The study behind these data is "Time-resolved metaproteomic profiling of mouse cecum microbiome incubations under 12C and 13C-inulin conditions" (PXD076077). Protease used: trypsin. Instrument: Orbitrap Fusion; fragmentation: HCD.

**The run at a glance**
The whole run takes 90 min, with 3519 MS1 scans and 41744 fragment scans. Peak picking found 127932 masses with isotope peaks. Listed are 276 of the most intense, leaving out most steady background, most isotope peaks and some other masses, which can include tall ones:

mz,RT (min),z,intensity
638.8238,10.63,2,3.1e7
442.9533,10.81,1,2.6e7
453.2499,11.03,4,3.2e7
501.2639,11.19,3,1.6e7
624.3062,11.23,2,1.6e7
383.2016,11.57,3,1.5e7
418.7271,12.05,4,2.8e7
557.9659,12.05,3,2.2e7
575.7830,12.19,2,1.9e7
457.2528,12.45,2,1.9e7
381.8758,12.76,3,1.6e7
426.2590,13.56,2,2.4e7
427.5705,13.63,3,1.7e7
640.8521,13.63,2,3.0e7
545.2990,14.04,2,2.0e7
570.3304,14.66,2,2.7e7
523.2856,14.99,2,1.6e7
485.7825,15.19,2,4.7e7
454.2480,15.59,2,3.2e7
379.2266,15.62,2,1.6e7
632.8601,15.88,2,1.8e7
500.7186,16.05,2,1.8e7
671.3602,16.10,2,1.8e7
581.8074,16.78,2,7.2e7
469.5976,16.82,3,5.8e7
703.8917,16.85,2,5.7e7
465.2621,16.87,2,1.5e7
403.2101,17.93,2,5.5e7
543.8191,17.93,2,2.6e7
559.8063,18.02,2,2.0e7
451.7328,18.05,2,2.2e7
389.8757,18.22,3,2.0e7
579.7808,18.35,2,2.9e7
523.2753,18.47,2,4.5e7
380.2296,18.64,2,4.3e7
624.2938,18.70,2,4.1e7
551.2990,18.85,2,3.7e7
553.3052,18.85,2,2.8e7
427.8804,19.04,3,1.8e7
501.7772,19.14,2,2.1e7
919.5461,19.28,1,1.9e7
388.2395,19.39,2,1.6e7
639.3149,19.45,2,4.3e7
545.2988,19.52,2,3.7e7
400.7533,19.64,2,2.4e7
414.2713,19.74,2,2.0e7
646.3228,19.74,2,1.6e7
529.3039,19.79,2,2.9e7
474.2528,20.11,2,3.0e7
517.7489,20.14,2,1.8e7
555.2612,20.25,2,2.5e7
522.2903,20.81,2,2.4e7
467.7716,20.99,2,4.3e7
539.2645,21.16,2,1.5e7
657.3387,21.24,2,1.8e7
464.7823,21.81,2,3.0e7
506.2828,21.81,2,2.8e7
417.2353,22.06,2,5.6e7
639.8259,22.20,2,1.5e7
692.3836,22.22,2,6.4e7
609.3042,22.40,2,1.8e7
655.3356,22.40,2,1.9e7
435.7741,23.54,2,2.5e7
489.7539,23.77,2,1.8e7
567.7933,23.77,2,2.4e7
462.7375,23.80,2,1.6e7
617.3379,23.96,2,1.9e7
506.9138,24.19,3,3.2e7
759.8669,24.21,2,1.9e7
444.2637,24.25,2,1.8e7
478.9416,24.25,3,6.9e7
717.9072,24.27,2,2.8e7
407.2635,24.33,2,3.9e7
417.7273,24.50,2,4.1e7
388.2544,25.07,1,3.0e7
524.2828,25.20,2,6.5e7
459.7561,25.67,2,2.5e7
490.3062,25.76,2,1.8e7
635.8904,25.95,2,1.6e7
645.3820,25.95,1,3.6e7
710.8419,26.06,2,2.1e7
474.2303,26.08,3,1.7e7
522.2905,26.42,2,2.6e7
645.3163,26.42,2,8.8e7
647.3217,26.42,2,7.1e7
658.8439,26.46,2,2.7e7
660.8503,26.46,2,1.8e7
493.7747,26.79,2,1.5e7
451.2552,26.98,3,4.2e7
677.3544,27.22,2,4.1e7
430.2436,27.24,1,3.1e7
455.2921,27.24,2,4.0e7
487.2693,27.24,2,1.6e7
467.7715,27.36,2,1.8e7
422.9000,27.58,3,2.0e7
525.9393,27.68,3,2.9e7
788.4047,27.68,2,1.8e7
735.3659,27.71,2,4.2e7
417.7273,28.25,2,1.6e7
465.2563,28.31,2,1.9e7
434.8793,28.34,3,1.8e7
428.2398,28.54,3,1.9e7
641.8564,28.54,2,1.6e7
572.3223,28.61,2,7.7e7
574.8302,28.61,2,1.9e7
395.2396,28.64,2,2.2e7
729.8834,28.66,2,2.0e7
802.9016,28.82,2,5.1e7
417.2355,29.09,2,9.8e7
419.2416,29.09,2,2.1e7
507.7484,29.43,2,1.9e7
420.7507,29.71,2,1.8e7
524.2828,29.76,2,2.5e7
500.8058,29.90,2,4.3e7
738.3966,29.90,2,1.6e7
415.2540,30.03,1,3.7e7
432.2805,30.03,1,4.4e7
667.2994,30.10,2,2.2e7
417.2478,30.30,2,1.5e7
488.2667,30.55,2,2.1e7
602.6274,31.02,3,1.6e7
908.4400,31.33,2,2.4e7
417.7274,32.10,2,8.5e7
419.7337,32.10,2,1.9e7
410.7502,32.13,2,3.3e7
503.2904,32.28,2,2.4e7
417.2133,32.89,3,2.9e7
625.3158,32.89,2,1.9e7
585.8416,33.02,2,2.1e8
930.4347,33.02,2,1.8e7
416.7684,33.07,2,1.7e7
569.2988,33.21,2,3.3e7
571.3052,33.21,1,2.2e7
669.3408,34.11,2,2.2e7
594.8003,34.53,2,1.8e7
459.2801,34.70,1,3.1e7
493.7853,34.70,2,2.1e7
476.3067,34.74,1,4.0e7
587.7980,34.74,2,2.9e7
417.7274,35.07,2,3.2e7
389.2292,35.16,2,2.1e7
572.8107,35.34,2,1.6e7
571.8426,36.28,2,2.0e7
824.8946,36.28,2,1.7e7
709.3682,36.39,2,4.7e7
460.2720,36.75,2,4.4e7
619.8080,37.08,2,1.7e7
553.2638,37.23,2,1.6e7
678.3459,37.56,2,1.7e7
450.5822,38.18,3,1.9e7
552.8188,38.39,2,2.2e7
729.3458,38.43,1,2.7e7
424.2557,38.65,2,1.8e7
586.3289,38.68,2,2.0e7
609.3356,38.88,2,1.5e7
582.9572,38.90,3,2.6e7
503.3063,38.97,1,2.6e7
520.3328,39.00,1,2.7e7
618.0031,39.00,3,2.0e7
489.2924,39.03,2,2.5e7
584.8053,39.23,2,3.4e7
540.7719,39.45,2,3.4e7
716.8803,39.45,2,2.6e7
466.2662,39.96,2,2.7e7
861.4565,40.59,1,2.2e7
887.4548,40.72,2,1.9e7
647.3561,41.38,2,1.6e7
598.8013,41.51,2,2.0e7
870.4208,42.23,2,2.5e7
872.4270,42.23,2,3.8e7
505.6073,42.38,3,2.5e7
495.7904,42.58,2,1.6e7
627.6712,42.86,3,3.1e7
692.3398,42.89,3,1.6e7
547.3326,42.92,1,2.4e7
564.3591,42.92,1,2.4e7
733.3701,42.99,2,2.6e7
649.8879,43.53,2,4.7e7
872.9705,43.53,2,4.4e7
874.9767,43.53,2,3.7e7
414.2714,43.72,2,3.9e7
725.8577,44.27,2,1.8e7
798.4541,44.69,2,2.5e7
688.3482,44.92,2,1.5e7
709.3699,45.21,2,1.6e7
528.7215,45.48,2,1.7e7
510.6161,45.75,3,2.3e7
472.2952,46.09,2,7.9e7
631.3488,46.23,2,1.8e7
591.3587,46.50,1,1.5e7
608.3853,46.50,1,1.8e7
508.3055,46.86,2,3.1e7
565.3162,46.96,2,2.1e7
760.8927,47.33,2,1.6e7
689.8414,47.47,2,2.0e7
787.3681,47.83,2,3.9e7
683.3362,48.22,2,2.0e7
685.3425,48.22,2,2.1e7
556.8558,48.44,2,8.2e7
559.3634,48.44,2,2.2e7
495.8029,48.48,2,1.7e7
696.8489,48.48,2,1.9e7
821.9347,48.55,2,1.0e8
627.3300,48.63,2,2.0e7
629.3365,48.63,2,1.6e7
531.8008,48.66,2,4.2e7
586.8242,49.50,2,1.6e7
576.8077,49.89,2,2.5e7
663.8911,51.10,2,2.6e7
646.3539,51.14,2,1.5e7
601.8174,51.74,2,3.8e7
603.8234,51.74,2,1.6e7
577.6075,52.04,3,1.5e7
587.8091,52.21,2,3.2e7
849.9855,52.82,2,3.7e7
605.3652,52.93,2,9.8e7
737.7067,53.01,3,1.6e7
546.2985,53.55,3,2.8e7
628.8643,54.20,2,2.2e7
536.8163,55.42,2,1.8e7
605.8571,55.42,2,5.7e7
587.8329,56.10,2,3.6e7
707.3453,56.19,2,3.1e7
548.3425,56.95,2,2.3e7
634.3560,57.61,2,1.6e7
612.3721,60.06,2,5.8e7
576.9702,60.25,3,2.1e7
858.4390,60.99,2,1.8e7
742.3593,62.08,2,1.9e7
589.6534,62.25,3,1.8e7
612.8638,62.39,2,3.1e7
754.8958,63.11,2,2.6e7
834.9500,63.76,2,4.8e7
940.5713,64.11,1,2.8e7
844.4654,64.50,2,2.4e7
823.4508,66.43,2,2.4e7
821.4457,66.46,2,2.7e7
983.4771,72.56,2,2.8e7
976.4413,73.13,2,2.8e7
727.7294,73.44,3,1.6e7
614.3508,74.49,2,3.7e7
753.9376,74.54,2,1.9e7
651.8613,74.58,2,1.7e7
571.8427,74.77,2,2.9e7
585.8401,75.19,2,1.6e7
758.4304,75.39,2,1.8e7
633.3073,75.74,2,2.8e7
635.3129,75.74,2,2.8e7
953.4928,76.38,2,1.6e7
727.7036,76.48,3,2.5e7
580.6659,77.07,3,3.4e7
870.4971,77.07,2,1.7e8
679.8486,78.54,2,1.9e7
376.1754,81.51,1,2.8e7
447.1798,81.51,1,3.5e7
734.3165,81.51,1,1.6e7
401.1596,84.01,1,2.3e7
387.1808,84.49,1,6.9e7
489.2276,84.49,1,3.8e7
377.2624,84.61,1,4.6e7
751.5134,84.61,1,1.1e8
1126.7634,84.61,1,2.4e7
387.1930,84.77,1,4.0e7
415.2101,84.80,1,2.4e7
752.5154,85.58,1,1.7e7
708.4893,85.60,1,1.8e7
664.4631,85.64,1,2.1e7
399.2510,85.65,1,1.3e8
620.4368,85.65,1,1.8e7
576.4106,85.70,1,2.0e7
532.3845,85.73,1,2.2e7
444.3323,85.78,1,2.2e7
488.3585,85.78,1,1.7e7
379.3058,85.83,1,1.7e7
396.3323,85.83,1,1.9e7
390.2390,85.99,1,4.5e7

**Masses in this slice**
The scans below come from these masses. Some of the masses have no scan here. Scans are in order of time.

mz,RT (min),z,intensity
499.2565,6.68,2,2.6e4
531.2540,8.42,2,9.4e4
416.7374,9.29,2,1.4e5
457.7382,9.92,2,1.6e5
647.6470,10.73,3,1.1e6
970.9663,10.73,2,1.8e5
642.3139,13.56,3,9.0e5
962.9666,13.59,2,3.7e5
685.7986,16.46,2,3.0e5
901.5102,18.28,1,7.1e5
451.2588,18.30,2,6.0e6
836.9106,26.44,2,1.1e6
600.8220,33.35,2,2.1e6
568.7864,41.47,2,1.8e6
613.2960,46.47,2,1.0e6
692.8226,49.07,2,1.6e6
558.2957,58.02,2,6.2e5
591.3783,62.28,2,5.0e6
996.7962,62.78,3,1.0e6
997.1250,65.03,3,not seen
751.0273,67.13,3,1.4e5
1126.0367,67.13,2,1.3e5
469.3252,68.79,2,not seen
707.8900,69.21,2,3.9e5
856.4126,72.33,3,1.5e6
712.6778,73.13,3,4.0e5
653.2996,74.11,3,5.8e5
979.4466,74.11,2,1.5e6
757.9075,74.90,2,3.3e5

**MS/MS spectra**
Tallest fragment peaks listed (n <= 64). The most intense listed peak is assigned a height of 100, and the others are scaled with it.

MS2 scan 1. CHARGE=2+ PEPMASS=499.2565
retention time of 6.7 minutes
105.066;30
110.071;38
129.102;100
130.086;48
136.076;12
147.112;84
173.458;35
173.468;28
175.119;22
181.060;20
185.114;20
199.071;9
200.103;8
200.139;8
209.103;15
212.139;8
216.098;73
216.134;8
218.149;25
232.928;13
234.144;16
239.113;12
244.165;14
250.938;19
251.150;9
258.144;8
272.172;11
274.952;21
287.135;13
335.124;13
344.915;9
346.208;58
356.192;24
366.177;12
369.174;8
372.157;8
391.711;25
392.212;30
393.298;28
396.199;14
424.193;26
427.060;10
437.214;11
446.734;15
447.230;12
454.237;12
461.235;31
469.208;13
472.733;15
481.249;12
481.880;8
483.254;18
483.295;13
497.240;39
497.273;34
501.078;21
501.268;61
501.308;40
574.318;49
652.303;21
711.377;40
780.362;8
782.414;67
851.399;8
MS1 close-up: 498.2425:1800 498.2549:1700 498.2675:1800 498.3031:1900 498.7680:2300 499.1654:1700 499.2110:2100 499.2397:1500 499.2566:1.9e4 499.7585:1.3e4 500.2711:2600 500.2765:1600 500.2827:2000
Interpretation: SQAHIDAGAK, 99%
Peak labels: 110.07 -> imm. H | 129.10 -> y1-H2O | 130.09 -> y1-NH3 | 147.11 -> y1 | 199.07 -> b2-NH3 | 200.10 -> internal QA | 200.14 -> y2-H2O | 209.10 -> internal AH | 216.10 -> b2 | 218.15 -> y2 | 251.15 -> internal HI | 258.14 -> y3-NH3 | 287.14 -> b3 | 346.21 -> y4 | 356.19 -> y7++ | 366.18 -> internal HID | 391.71 -> y8++ | 396.20 -> a4 | 424.19 -> b4 | 437.21 -> internal AHID | 446.73 -> y9-H2O++ | 447.23 -> y9-NH3++ | 461.24 -> y5 | 574.32 -> y6 | 652.30 -> b6 | 711.38 -> y7 | 780.36 -> b8 | 782.41 -> y8 | 851.40 -> b9

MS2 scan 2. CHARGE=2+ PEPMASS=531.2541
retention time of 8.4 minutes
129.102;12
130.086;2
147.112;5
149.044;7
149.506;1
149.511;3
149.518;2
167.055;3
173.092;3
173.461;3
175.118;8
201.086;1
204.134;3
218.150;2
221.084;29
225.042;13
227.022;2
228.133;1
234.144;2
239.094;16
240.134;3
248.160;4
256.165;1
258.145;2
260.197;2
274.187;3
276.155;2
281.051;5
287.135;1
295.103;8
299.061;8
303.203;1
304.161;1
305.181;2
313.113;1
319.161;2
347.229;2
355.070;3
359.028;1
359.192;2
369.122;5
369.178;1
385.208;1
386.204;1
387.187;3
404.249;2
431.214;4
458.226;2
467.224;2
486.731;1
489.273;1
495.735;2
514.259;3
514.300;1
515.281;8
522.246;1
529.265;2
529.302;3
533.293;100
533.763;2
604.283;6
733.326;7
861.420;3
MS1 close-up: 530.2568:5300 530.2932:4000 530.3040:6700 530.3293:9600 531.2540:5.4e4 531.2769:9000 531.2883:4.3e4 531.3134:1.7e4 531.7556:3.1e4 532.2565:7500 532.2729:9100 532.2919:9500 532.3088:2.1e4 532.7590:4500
Interpretation: AEKEHYER, 90%
Peak labels: 173.09 -> a2 | 175.12 -> y1 | 201.09 -> b2 | 287.14 -> y2-NH3 | 304.16 -> y2 | 431.21 -> y6++ | 458.23 -> b4 | 467.22 -> y3 | 486.73 -> y7-H2O++ | 495.74 -> y7++ | 522.25 -> precursor-H2O++ | 604.28 -> y4 | 733.33 -> y5 | 861.42 -> y6

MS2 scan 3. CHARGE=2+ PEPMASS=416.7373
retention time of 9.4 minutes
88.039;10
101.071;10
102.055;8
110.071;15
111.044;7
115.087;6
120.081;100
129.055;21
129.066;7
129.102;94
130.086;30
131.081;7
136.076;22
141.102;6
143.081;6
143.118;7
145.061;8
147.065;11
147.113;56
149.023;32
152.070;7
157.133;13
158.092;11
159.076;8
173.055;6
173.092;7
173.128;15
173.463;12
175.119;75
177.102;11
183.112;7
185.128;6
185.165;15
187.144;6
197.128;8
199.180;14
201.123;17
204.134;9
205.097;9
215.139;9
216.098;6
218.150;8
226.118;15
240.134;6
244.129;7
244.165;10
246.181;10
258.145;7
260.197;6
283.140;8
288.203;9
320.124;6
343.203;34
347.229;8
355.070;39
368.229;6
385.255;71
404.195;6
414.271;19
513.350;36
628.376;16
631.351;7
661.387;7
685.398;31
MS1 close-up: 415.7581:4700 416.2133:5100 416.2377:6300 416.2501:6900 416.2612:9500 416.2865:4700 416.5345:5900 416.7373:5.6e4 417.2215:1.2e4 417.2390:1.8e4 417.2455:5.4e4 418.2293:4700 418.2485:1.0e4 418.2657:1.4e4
Interpretation: FGDKPIR, 95%
Peak labels: 88.04 -> imm. D | 120.08 -> imm. F | 158.09 -> y1-NH3 | 175.12 -> y1 | 177.10 -> a2 | 205.10 -> b2 | 216.10 -> b4-NH3++ | 288.20 -> y2 | 320.12 -> b3 | 343.20 -> y6++ | 368.23 -> y3-NH3 | 385.26 -> y3 | 513.35 -> y4 | 628.38 -> y5 | 685.40 -> y6

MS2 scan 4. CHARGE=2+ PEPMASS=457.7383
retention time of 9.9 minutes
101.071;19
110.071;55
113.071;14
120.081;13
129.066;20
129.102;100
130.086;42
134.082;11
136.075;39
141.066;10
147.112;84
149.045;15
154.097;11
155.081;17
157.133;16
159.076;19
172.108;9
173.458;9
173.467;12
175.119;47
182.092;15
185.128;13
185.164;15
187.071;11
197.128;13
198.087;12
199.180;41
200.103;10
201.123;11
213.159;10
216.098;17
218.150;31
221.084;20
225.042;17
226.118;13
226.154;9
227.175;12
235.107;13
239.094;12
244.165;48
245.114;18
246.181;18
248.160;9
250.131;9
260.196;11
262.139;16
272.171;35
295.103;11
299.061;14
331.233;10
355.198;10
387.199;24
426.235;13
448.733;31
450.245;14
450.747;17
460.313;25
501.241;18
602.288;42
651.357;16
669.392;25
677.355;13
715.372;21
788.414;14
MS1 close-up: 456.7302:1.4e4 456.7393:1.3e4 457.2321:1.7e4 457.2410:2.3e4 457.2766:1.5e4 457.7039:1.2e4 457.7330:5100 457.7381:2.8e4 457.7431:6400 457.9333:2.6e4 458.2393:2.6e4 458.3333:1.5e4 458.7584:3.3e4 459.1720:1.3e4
Interpretation: QAITNPDR, 85%; alternatively another sequence or form, 15%
Peak labels: 101.07 -> a1 | 172.11 -> a2 | 175.12 -> y1 | 182.09 -> b2-H2O | 200.10 -> b2 | 387.20 -> y3 | 448.73 -> precursor-H2O++ | 501.24 -> y4 | 602.29 -> y5 | 715.37 -> y6

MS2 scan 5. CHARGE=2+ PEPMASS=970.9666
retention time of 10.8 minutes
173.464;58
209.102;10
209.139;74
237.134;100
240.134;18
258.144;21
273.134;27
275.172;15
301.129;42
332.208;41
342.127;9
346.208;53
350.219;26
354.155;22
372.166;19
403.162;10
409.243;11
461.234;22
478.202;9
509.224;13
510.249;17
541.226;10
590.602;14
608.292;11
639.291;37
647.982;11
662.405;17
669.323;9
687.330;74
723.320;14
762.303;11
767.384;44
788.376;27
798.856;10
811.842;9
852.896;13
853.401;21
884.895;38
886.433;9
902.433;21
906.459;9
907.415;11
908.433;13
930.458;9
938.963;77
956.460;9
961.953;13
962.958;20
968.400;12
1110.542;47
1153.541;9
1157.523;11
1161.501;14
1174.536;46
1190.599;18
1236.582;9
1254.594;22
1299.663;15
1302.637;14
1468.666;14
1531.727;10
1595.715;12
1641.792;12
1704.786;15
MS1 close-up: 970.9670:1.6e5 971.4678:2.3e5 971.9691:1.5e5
Interpretation: HVLC[+57.0215]EKPM[+15.9949]AATPEDAQK, 99%
Peak labels: 209.14 -> a2 | 237.13 -> b2 | 258.14 -> y2-NH3 | 275.17 -> y2 | 332.21 -> b3-H2O | 342.13 -> internal PED | 346.21 -> y3 | 350.22 -> b3 | 403.16 -> internal LC[+57.0215]E | 461.23 -> y4 | 510.25 -> b4 | 541.23 -> internal PEDAQ | 639.29 -> b5 | 669.32 -> y6-H2O | 687.33 -> y6 | 767.38 -> b6 | 788.38 -> y7 | 852.90 -> y15++ | 853.40 -> y15++ 13C | 902.43 -> y16++ | 930.46 -> y9 | 938.96 -> precursor-CH4SO++ | 961.95 -> precursor-H2O++ | 1110.54 -> y11-CH4SO | 1153.54 -> b10 | 1174.54 -> y11 | 1190.60 -> b11-CH4SO | 1236.58 -> b11-H2O | 1254.59 -> b11 | 1302.64 -> y12 | 1531.73 -> b14-CH4SO | 1595.72 -> b14 | 1704.79 -> y15

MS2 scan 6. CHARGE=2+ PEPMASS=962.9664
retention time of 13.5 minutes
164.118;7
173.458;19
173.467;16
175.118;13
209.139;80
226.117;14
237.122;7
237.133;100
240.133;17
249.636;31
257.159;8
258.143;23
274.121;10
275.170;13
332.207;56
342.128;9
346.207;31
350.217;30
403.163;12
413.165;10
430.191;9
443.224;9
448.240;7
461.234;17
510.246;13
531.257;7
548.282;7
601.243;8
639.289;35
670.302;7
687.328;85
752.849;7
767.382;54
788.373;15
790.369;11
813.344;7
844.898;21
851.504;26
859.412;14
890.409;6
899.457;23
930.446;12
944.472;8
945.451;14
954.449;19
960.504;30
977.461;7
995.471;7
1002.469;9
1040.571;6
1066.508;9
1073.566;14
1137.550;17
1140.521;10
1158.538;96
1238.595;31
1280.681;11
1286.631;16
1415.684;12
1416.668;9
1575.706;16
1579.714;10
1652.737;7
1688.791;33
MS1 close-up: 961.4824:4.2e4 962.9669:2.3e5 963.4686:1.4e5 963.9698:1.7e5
Relative to scan 5, this peptide measures about 16.00 Da lighter. The peaks in common include that scan's b5, b6, y2, y3, y4, y6, y7 and y9. Moved by the same mass: that scan's b10 to 1137.55, b11 to 1238.60, b14 to 1579.71, y11 to 1158.54, y12 to 1286.63.
Interpretation: HVLC[+57.0215]EKPMAATPEDAQK, 99%
Peak labels: 209.14 -> a2 | 237.13 -> b2 | 257.16 -> y2-H2O | 258.14 -> y2-NH3 | 274.12 -> internal LC[+57.0215] | 275.17 -> y2 | 332.21 -> b3-H2O | 342.13 -> internal PED | 346.21 -> y3 | 350.22 -> b3 | 403.16 -> internal LC[+57.0215]E | 413.17 -> internal PEDA | 443.22 -> y4-H2O | 461.23 -> y4 | 510.25 -> b4 | 531.26 -> internal LC[+57.0215]EK | 639.29 -> b5 | 670.30 -> y6-NH3 | 687.33 -> y6 | 767.38 -> b6 | 788.37 -> y7 | 790.37 -> b14++ | 844.90 -> y15++ | 859.41 -> y8 | 930.45 -> y9 | 954.45 -> precursor-NH3++ | 977.46 -> b8-H2O | 995.47 -> b8 | 1066.51 -> b9 | 1137.55 -> b10 | 1140.52 -> y11-H2O | 1158.54 -> y11 | 1238.60 -> b11 | 1286.63 -> y12 | 1415.68 -> y13 | 1575.71 -> y14 | 1579.71 -> b14 | 1688.79 -> y15

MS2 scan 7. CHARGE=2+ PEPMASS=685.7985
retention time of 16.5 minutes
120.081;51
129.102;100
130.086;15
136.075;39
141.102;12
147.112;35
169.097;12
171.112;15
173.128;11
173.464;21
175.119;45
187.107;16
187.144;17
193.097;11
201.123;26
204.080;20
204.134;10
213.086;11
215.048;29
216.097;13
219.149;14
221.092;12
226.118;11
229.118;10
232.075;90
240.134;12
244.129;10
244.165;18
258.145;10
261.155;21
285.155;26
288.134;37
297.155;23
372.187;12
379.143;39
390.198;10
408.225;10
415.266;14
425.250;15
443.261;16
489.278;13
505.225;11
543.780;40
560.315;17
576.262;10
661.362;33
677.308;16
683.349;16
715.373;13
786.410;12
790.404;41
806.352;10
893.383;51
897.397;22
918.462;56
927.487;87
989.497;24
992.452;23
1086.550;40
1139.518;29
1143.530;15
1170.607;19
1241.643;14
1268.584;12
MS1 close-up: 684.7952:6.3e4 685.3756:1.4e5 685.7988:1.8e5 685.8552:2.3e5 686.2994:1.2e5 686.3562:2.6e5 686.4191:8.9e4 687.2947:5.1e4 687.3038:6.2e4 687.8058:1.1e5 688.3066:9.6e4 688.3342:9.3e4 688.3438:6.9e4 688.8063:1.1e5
Interpretation: AC[+57.0215]FVSETADENK, 99%
Peak labels: 120.08 -> imm. F | 129.10 -> y1-H2O | 130.09 -> y1-NH3 | 147.11 -> y1 | 204.08 -> a2 | 232.08 -> b2 | 244.13 -> y2-NH3 | 261.16 -> y2 | 372.19 -> y3-H2O | 379.14 -> b3 | 390.20 -> y3 | 505.23 -> y4 | 576.26 -> y5 | 677.31 -> y6 | 806.35 -> y7 | 893.38 -> y8 | 992.45 -> y9 | 1139.52 -> y10

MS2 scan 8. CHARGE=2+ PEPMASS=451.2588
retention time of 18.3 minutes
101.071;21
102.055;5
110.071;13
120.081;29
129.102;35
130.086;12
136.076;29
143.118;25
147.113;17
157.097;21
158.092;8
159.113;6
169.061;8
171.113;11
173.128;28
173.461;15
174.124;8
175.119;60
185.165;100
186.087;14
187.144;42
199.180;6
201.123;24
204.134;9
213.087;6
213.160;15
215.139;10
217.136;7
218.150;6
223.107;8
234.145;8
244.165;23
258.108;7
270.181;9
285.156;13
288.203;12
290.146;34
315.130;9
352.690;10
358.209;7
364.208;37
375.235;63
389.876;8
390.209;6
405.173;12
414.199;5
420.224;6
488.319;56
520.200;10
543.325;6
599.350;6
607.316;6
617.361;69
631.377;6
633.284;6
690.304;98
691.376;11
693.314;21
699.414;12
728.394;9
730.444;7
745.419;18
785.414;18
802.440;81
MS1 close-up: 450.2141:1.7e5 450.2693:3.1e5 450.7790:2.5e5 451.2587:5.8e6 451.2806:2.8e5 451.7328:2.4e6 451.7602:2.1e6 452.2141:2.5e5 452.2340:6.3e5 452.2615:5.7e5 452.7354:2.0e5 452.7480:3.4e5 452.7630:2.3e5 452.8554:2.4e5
Interpretation: VGQEISLR, 99%
Peak labels: 101.07 -> imm. Q | 102.06 -> imm. E | 129.10 -> a2 | 157.10 -> b2 | 158.09 -> y1-NH3 | 175.12 -> y1 | 285.16 -> b3 | 288.20 -> y2 | 315.13 -> internal GQE | 358.21 -> y3-NH3 | 364.21 -> y6-H2O++ | 375.24 -> y3 | 414.20 -> b4 | 488.32 -> y4 | 599.35 -> y5-H2O | 617.36 -> y5 | 728.39 -> y6-NH3 | 745.42 -> y6 | 785.41 -> y7-NH3 | 802.44 -> y7
Likely also present: VIGIDDDR, charge 2, m/z 451.73; its peaks: 213.16 -> b2 | 270.18 -> b3 | 290.15 -> y2 | 405.17 -> y3 | 520.20 -> y4 | 633.28 -> y5 | 690.30 -> y6

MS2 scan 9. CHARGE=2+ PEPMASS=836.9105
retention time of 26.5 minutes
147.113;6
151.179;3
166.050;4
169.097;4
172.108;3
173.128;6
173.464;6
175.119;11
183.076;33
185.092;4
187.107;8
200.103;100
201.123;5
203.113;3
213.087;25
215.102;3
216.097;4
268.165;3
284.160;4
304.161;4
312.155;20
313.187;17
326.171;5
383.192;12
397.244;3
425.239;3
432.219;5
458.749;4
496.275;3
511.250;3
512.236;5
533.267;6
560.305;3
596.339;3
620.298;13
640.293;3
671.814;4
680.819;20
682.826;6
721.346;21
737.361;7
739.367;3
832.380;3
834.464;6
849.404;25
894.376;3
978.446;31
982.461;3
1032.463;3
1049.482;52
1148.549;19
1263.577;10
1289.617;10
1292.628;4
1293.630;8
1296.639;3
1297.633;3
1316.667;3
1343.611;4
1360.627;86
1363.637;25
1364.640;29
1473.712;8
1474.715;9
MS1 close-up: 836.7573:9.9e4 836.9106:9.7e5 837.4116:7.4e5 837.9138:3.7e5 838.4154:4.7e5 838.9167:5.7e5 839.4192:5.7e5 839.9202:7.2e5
Interpretation: AQLPDVAEQTSTQER, 99%
Peak labels: 172.11 -> a2 | 175.12 -> y1 | 183.08 -> b2-NH3 | 185.09 -> internal PD-CO | 187.11 -> internal DV-CO | 200.10 -> b2 | 213.09 -> internal PD | 215.10 -> internal DV | 304.16 -> y2 | 312.16 -> internal PDV | 313.19 -> b3 | 326.17 -> internal LPD | 383.19 -> internal PDVA | 425.24 -> internal LPDV | 432.22 -> y3 | 512.24 -> internal PDVAE | 533.27 -> y4 | 620.30 -> y5 | 640.29 -> internal PDVAEQ | 671.81 -> y12-H2O++ | 680.82 -> y12++ | 721.35 -> y6 | 737.36 -> y13++ | 832.38 -> y7-NH3 | 849.40 -> y7 | 978.45 -> y8 | 1032.46 -> y9-NH3 | 1049.48 -> y9 | 1148.55 -> y10 | 1263.58 -> y11 | 1343.61 -> y12-NH3 | 1360.63 -> y12 | 1473.71 -> y13 | 1474.72 -> y13 13C

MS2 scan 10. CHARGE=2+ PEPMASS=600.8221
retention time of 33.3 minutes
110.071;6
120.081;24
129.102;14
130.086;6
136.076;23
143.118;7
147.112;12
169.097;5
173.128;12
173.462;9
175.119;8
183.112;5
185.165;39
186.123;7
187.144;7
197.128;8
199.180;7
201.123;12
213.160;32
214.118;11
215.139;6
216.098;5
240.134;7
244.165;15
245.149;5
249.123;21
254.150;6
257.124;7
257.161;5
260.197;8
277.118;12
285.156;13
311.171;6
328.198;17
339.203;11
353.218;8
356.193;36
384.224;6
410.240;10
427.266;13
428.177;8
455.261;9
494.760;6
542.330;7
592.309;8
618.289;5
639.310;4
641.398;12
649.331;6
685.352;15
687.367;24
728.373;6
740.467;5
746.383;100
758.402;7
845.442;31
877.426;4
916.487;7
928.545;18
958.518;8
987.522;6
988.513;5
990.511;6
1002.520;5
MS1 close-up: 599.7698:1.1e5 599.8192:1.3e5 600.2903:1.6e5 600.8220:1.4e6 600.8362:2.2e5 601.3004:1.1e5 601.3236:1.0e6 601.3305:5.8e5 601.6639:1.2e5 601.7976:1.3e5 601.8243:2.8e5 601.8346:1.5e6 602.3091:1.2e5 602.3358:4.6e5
Interpretation: GGVAAVPGPFGSGK, 99%
Peak labels: 120.08 -> imm. F | 129.10 -> y1-H2O | 130.09 -> y1-NH3 | 147.11 -> y1 | 186.12 -> a3 | 214.12 -> b3 | 254.15 -> internal VPG | 257.16 -> a4 | 285.16 -> b4 | 328.20 -> a5 | 339.20 -> internal AAVP | 356.19 -> b5 | 427.27 -> a6 | 455.26 -> b6 | 592.31 -> y6 | 649.33 -> y7 | 728.37 -> y8-H2O | 746.38 -> y8 | 916.49 -> y10 | 987.52 -> y11

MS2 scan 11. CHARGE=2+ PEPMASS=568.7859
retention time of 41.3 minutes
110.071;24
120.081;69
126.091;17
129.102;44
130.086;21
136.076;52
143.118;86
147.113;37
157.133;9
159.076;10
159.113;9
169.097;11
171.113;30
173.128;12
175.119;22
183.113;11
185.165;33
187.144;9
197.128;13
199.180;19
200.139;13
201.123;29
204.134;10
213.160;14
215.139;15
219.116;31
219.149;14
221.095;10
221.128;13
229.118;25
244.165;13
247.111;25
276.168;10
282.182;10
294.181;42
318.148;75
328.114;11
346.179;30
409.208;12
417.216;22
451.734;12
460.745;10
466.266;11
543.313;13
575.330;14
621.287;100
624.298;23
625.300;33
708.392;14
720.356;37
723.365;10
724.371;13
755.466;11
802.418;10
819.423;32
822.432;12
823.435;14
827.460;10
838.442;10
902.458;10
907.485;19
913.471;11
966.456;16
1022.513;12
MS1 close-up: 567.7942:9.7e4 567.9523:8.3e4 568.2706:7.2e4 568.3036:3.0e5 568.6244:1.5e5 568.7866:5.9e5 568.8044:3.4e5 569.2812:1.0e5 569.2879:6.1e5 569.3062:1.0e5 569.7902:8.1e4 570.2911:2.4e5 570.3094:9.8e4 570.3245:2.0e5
Interpretation: GIM[+15.9949]VVPDDFK, 99%
Peak labels: 120.08 -> imm. F | 129.10 -> y1-H2O | 130.09 -> y1-NH3 | 143.12 -> a2 | 147.11 -> y1 | 171.11 -> b2 | 197.13 -> internal VP | 219.12 -> internal M[+15.9949]V-CO | 247.11 -> internal M[+15.9949]V | 294.18 -> y2 | 318.15 -> b3 | 328.11 -> internal PDD | 346.18 -> internal M[+15.9949]VV | 409.21 -> y3 | 417.22 -> b4 | 621.29 -> y5 | 720.36 -> y6 | 819.42 -> y7 | 902.46 -> y8-CH4SO | 966.46 -> y8
Likely also present: IDAQEITAFK, charge 2, m/z 568.30; its peaks: 229.12 -> b2 | 466.27 -> y4 | 708.39 -> y6 | 907.49 -> y8 | 1022.51 -> y9

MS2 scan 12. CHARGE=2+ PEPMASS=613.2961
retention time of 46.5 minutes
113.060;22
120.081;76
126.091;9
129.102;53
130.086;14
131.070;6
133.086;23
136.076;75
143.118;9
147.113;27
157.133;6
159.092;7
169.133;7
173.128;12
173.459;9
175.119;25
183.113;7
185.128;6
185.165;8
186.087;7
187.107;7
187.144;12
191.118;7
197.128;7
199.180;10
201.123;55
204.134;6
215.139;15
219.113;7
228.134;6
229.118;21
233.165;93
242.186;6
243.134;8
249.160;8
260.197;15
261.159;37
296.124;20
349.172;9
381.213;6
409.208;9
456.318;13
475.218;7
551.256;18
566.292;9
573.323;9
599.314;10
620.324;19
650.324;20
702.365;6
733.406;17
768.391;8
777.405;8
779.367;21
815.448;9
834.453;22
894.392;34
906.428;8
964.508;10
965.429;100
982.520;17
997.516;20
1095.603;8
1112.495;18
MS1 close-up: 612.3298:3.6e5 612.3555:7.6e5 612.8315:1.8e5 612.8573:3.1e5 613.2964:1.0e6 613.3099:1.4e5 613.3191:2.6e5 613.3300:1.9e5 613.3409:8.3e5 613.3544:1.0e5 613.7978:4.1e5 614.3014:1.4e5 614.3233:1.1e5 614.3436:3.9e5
Interpretation: LFADEVNFDR, 99%
Peak labels: 120.08 -> imm. F | 175.12 -> y1 | 233.17 -> a2 | 261.16 -> b2 | 551.26 -> y4 | 650.32 -> y5 | 779.37 -> y6 | 894.39 -> y7 | 965.43 -> y8 | 1112.50 -> y9

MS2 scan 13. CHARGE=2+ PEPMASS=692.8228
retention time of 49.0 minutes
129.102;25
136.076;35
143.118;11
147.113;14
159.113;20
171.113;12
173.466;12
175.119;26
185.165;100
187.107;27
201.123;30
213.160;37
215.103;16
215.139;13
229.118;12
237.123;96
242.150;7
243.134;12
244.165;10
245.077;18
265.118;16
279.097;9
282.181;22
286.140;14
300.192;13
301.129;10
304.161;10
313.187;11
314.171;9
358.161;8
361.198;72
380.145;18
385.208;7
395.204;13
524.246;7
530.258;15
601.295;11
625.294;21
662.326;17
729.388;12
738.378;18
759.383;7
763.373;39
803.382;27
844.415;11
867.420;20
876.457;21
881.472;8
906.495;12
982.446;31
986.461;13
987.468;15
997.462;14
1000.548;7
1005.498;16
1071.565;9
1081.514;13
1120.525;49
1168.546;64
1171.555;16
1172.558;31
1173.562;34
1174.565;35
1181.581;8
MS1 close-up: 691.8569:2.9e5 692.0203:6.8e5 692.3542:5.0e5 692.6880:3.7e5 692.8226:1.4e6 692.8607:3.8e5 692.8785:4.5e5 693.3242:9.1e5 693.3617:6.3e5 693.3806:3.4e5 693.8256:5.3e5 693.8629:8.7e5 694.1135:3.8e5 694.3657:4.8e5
Interpretation: TYDELTSVDWR, 99%
Peak labels: 136.08 -> imm. Y | 175.12 -> y1 | 237.12 -> a2 | 265.12 -> b2 | 358.16 -> internal DEL | 361.20 -> y2 | 380.15 -> b3 | 662.33 -> y5 | 763.37 -> y6 | 876.46 -> y7 | 1005.50 -> y8 | 1120.53 -> y9

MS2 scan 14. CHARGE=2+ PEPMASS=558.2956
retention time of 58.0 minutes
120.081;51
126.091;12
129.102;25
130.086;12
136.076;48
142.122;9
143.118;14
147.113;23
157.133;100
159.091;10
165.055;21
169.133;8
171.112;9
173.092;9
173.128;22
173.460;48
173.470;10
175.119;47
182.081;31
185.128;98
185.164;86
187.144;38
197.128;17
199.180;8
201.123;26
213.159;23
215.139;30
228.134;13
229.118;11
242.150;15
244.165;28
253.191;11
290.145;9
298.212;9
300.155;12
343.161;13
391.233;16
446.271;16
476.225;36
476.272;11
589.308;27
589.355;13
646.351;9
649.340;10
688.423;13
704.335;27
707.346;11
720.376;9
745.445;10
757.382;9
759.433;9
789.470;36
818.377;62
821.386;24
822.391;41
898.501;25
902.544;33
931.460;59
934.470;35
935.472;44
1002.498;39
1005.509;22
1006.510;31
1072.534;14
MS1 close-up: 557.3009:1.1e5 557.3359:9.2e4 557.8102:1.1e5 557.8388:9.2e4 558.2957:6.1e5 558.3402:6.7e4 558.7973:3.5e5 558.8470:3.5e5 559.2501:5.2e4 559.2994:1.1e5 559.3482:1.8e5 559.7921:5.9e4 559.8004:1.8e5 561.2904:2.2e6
Interpretation: IALNDIWDR, 50%; alternatively IALNDLWDR, 50%
Leucine and isoleucine cannot be told apart here.
Peak labels (first sequence): 157.13 -> a2 | 159.09 -> imm. W | 175.12 -> y1 | 185.13 -> b2 | 290.15 -> y2 | 298.21 -> b3 | 343.16 -> internal LND | 476.23 -> y3 | 589.31 -> y4 | 704.34 -> y5 | 818.38 -> y6 | 931.46 -> y7 | 1002.50 -> y8

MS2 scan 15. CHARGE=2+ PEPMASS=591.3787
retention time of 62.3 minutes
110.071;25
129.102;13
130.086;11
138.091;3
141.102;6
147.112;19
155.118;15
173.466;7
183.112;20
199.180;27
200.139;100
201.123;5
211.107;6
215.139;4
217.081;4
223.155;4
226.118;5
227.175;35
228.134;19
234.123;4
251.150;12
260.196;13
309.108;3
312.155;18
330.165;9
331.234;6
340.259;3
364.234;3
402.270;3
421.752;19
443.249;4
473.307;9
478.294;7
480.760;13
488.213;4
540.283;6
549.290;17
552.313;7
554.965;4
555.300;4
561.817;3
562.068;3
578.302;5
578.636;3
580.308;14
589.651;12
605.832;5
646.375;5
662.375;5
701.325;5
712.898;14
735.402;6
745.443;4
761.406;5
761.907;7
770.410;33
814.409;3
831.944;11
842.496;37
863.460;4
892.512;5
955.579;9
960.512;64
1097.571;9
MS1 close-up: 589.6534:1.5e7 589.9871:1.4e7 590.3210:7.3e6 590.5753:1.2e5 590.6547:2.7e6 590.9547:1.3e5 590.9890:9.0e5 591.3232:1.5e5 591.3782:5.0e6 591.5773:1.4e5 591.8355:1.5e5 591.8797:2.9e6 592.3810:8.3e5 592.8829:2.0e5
Interpretation: LLLPVDAVTIK, 99%
Peak labels: 129.10 -> y1-H2O | 130.09 -> y1-NH3 | 147.11 -> y1 | 199.18 -> a2 | 227.18 -> b2 | 260.20 -> y2 | 312.16 -> internal PVD | 340.26 -> b3 | 421.75 -> y8++ | 478.29 -> y9++ | 646.38 -> y6 | 745.44 -> y7 | 842.50 -> y8 | 955.58 -> y9

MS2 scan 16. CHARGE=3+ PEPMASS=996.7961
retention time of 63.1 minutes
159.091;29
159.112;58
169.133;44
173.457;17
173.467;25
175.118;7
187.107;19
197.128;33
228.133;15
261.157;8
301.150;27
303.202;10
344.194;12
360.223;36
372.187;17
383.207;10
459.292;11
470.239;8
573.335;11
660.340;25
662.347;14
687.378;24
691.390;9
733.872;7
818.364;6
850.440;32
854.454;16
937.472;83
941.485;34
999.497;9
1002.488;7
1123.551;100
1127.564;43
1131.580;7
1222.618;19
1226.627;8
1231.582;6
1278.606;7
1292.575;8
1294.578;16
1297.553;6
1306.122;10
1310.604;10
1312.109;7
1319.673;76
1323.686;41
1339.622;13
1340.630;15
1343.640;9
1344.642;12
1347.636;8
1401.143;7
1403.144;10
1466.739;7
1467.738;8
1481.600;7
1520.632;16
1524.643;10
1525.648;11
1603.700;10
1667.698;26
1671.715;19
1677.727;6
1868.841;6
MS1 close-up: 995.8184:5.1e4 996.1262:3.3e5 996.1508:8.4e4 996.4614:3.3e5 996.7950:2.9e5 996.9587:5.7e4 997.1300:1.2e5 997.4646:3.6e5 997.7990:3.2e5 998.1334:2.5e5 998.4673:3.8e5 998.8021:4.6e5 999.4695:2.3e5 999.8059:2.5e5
Interpretation: SVNAYM[+15.9949]LGEHGDTEFPVWSYNNVGGVK at M+2, 95%; alternatively SVNAYMLGEH[+15.9949]GDTEFPVWSYNNVGGVK at M+2, 5%
Positional isomers that this scan does not fully resolve.
Peak labels (first sequence): 159.09 -> imm. W | 159.11 -> a2 | 169.13 -> internal PV-CO | 187.11 -> b2 | 197.13 -> internal PV | 301.15 -> b3 | 303.20 -> y3 | 344.19 -> y7++ | 360.22 -> y4 | 372.19 -> b4 | 383.21 -> internal PVW | 459.29 -> y5 | 470.24 -> internal PVWS | 573.34 -> y6 | 660.34 -> y12++ | 687.38 -> y7 | 733.87 -> y13++ | 850.44 -> y8 | 937.47 -> y9 | 1123.55 -> y10 | 1222.62 -> y11 | 1319.67 -> y12 | 1466.74 -> y13 | 1467.74 -> y13 13C | 1520.63 -> b14 | 1603.70 -> b15-CH4SO | 1667.70 -> b15

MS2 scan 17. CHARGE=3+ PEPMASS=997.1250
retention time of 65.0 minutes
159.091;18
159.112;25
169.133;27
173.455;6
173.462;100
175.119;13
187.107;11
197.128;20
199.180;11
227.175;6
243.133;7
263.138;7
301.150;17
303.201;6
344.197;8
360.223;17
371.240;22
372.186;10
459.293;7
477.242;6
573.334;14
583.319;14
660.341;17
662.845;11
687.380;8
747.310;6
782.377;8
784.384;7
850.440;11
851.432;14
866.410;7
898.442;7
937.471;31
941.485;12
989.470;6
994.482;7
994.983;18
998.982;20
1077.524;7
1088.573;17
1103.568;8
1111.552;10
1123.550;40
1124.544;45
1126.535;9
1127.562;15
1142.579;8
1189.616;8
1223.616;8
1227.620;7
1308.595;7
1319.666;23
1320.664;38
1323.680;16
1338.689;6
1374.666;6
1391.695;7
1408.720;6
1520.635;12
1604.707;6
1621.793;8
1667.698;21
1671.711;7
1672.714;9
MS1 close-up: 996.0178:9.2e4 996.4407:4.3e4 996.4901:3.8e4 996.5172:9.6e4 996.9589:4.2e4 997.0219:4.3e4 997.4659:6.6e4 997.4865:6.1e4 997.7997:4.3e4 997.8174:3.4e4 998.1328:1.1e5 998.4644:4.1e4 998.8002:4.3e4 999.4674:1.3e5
Interpretation: SVNAYM[+15.9949]LGEHGDTEFPVWSYNNVGGVK at M+3, 80%; alternatively SVNAYMLGEH[+15.9949]GDTEFPVWSYNNVGGVK at M+3, 5%; alternatively another sequence or form, 15%
Positional isomers that this scan does not fully resolve.
Peak labels (first sequence): 159.09 -> imm. W | 159.11 -> a2 | 187.11 -> b2 | 301.15 -> b3 | 303.20 -> y3 | 344.20 -> internal FPV | 360.22 -> y4 | 372.19 -> b4 | 459.29 -> y5 | 573.33 -> y6 | 660.34 -> y12++ | 687.38 -> y7 | 850.44 -> y8 | 937.47 -> y9 | 1123.55 -> y10 | 1124.54 -> y10 13C | 1319.67 -> y12 | 1320.66 -> y12 13C | 1520.64 -> b14 | 1667.70 -> b15

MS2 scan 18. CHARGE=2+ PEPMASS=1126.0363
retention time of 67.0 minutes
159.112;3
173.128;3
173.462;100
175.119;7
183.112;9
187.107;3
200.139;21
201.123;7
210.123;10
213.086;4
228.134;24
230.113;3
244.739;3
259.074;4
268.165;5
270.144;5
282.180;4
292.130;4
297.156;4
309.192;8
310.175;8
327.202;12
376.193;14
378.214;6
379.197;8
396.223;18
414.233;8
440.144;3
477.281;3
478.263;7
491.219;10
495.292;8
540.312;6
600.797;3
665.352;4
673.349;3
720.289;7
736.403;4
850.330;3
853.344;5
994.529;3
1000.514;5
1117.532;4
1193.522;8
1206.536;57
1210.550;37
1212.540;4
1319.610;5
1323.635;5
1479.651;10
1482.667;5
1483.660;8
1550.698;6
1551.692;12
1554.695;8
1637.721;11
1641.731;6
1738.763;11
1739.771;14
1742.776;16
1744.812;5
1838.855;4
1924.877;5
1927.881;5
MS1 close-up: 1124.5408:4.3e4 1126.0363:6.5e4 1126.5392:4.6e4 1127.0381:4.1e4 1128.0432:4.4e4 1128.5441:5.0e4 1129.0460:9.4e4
Interpretation: QVVSVTSAC[+57.0215]IPFLENDDSNR, 99%
Peak labels: 159.11 -> internal VS-CO | 173.13 -> internal VT-CO | 175.12 -> y1 | 183.11 -> internal VT-H2O | 187.11 -> internal VS | 200.14 -> a2 | 201.12 -> internal VT | 210.12 -> b2-H2O | 228.13 -> b2 | 309.19 -> b3-H2O | 310.18 -> b3-NH3 | 327.20 -> b3 | 376.19 -> y3 | 396.22 -> b4-H2O | 414.23 -> b4 | 491.22 -> y4 | 495.29 -> b5-H2O | 720.29 -> y6 | 1206.54 -> y10 | 1319.61 -> y11 | 1479.65 -> y12 | 1550.70 -> y13 | 1637.72 -> y14 | 1738.76 -> y15 | 1739.77 -> y15 13C | 1924.88 -> y17

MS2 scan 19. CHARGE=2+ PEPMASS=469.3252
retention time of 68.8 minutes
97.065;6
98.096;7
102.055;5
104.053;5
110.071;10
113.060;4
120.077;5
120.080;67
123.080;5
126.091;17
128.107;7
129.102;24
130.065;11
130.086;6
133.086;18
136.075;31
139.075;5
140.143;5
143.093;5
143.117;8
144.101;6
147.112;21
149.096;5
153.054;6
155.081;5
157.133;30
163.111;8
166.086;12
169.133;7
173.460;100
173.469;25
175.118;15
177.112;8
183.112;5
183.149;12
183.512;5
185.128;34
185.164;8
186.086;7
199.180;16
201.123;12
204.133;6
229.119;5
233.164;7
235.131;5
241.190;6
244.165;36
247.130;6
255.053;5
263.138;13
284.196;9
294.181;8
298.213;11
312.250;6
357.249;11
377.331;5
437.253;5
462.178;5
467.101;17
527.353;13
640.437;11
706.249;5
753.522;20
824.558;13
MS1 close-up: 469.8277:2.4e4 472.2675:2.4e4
Interpretation: IALLGLLPK, 99%
Peak labels: 129.10 -> y1-H2O | 130.09 -> y1-NH3 | 147.11 -> y1 | 157.13 -> a2 | 185.13 -> b2 | 244.17 -> y2 | 284.20 -> internal LLG | 298.21 -> b3 | 357.25 -> y3 | 527.35 -> y5 | 640.44 -> y6 | 753.52 -> y7 | 824.56 -> y8

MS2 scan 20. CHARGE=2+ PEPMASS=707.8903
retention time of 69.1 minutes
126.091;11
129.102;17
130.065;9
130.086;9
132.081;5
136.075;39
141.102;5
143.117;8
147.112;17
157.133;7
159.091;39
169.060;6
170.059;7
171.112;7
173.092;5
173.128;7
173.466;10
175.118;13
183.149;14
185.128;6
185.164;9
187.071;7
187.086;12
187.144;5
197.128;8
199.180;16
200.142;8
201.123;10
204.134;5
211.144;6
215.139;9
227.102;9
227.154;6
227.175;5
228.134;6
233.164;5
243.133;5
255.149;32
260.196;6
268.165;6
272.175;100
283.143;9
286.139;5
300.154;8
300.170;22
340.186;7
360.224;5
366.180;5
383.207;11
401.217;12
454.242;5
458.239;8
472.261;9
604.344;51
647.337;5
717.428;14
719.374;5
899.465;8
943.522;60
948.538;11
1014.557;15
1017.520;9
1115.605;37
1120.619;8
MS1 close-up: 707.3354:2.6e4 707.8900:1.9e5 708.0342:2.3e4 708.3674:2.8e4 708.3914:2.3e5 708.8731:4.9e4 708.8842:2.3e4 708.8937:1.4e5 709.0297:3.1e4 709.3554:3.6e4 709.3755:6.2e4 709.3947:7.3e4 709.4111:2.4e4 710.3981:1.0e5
Interpretation: WITAPELPFGGVK, 99%
Peak labels: 129.10 -> y1-H2O | 130.09 -> y1-NH3 | 147.11 -> y1 | 159.09 -> imm. W | 173.09 -> internal TA | 183.15 -> internal LP-CO | 187.14 -> internal IT-CO | 197.13 -> internal IT-H2O | 211.14 -> internal LP | 215.14 -> internal IT | 227.10 -> internal PE | 243.13 -> internal EL | 272.18 -> a2 | 300.17 -> b2 | 340.19 -> internal PEL | 360.22 -> y4 | 383.21 -> b3-H2O | 401.22 -> b3 | 454.24 -> b4-H2O | 458.24 -> internal PFGGV | 604.34 -> y6 | 717.43 -> y7 | 943.52 -> y9 | 1014.56 -> y10 | 1115.61 -> y11

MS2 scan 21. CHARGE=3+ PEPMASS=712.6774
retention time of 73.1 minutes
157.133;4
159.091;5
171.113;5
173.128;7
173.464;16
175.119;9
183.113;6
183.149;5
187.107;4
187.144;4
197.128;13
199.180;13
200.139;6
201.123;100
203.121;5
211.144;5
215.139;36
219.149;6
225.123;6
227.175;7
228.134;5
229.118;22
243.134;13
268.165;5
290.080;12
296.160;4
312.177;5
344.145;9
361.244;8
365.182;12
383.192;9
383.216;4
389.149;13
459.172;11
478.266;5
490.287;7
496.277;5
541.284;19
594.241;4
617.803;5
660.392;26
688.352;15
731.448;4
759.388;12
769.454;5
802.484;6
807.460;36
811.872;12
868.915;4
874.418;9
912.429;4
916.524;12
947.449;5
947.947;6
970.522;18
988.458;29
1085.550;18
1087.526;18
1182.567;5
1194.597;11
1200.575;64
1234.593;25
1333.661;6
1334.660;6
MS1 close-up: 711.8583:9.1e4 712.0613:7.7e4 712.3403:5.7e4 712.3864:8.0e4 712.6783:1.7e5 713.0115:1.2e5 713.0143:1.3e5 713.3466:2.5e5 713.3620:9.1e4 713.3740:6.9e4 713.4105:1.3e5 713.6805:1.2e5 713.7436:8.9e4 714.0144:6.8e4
Interpretation: ELASLC[+57.0215]DIFVNDAFGTAHR, 99%
Peak labels: 175.12 -> y1 | 215.14 -> a2 | 225.12 -> b2-H2O | 243.13 -> b2 | 296.16 -> b3-H2O | 312.18 -> y2 | 383.19 -> b4-H2O | 383.22 -> y3 | 389.15 -> internal LC[+57.0215]D | 496.28 -> b5-H2O | 541.28 -> y5 | 617.80 -> y11++ | 688.35 -> y6 | 759.39 -> y7 | 811.87 -> y14++ | 874.42 -> y8 | 947.45 -> y17++ | 947.95 -> y17++ 13C | 988.46 -> y9 | 1087.53 -> y10 | 1234.59 -> y11

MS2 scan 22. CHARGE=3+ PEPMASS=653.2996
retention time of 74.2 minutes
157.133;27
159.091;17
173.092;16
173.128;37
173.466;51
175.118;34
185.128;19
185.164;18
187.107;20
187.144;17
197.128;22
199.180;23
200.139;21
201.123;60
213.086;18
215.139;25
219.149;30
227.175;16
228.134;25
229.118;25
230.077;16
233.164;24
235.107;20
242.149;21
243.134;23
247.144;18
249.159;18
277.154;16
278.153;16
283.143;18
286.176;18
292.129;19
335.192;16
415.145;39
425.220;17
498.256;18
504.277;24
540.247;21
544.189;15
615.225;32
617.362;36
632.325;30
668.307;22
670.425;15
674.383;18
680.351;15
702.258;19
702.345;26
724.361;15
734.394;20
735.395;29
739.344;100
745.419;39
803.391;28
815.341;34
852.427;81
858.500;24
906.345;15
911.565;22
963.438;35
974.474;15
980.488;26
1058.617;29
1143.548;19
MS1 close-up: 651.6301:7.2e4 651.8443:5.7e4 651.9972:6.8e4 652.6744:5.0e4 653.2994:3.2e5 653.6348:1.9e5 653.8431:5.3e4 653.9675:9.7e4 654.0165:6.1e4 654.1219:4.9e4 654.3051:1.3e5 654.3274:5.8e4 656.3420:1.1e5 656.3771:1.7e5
Interpretation: ISPDSDEAYQLAQDFMK, 99%
Peak labels: 173.13 -> a2 | 201.12 -> b2 | 278.15 -> y2 | 415.15 -> internal PDSD | 425.22 -> y3 | 540.25 -> y4 | 544.19 -> internal PDSDE | 615.23 -> internal PDSDEA | 668.31 -> y5 | 739.34 -> y6 | 815.34 -> b8 | 852.43 -> y7 | 980.49 -> y8 | 1143.55 -> y9

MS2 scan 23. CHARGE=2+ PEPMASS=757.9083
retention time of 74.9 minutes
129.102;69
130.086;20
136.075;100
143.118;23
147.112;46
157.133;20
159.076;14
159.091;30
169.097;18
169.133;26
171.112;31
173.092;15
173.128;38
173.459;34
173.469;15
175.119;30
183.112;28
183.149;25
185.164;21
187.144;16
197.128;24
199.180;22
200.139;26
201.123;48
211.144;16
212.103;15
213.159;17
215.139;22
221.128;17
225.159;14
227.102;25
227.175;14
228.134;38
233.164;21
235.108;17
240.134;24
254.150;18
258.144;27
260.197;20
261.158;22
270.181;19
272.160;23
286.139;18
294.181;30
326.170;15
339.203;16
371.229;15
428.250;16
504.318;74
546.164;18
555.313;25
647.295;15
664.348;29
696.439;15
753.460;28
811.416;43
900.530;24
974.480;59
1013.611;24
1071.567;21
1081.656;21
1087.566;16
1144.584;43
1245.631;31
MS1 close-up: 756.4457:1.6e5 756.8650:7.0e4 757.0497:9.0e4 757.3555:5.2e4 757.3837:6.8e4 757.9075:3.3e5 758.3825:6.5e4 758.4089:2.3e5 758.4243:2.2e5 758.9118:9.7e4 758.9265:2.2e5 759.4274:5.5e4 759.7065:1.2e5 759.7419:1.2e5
Interpretation: LGVTGLYFC[+57.0215]PIFK, 99%
Peak labels: 129.10 -> y1-H2O | 130.09 -> y1-NH3 | 136.08 -> imm. Y | 143.12 -> a2 | 147.11 -> y1 | 171.11 -> b2 | 240.13 -> internal GVT-H2O | 254.15 -> internal TGL-H2O | 258.14 -> internal GVT | 270.18 -> b3 | 272.16 -> internal TGL | 294.18 -> y2 | 371.23 -> b4 | 428.25 -> b5 | 504.32 -> y4 | 664.35 -> y5 | 811.42 -> y6 | 974.48 -> y7 | 1087.57 -> y8 | 1144.58 -> y9 | 1245.63 -> y10

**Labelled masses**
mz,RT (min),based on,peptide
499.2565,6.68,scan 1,SQAHIDAGAK
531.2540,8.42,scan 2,AEKEHYER
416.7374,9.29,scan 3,FGDKPIR
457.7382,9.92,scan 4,QAITNPDR
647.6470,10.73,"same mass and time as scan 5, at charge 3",HVLC[+57.0215]EKPM[+15.9949]AATPEDAQK
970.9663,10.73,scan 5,HVLC[+57.0215]EKPM[+15.9949]AATPEDAQK
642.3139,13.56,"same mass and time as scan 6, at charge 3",HVLC[+57.0215]EKPMAATPEDAQK
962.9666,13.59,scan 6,HVLC[+57.0215]EKPMAATPEDAQK
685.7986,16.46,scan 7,AC[+57.0215]FVSETADENK
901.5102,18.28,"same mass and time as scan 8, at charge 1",VGQEISLR
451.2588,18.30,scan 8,VGQEISLR
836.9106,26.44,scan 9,AQLPDVAEQTSTQER
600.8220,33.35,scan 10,GGVAAVPGPFGSGK
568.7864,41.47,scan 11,GIM[+15.9949]VVPDDFK
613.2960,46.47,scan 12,LFADEVNFDR
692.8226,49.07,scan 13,TYDELTSVDWR
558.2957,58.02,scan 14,IALNDIWDR (I or L uncertain)
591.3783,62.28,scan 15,LLLPVDAVTIK
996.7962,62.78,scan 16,SVNAYM[+15.9949]LGEHGDTEFPVWSYNNVGGVK at M+2 (site uncertain)
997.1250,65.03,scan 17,SVNAYM[+15.9949]LGEHGDTEFPVWSYNNVGGVK at M+3 (site uncertain)
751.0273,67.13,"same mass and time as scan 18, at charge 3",QVVSVTSAC[+57.0215]IPFLENDDSNR
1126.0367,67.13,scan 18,QVVSVTSAC[+57.0215]IPFLENDDSNR
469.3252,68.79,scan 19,IALLGLLPK
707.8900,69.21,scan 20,WITAPELPFGGVK
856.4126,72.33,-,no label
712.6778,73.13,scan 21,ELASLC[+57.0215]DIFVNDAFGTAHR
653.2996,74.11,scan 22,ISPDSDEAYQLAQDFMK
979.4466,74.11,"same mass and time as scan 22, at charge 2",ISPDSDEAYQLAQDFMK
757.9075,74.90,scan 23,LGVTGLYFC[+57.0215]PIFK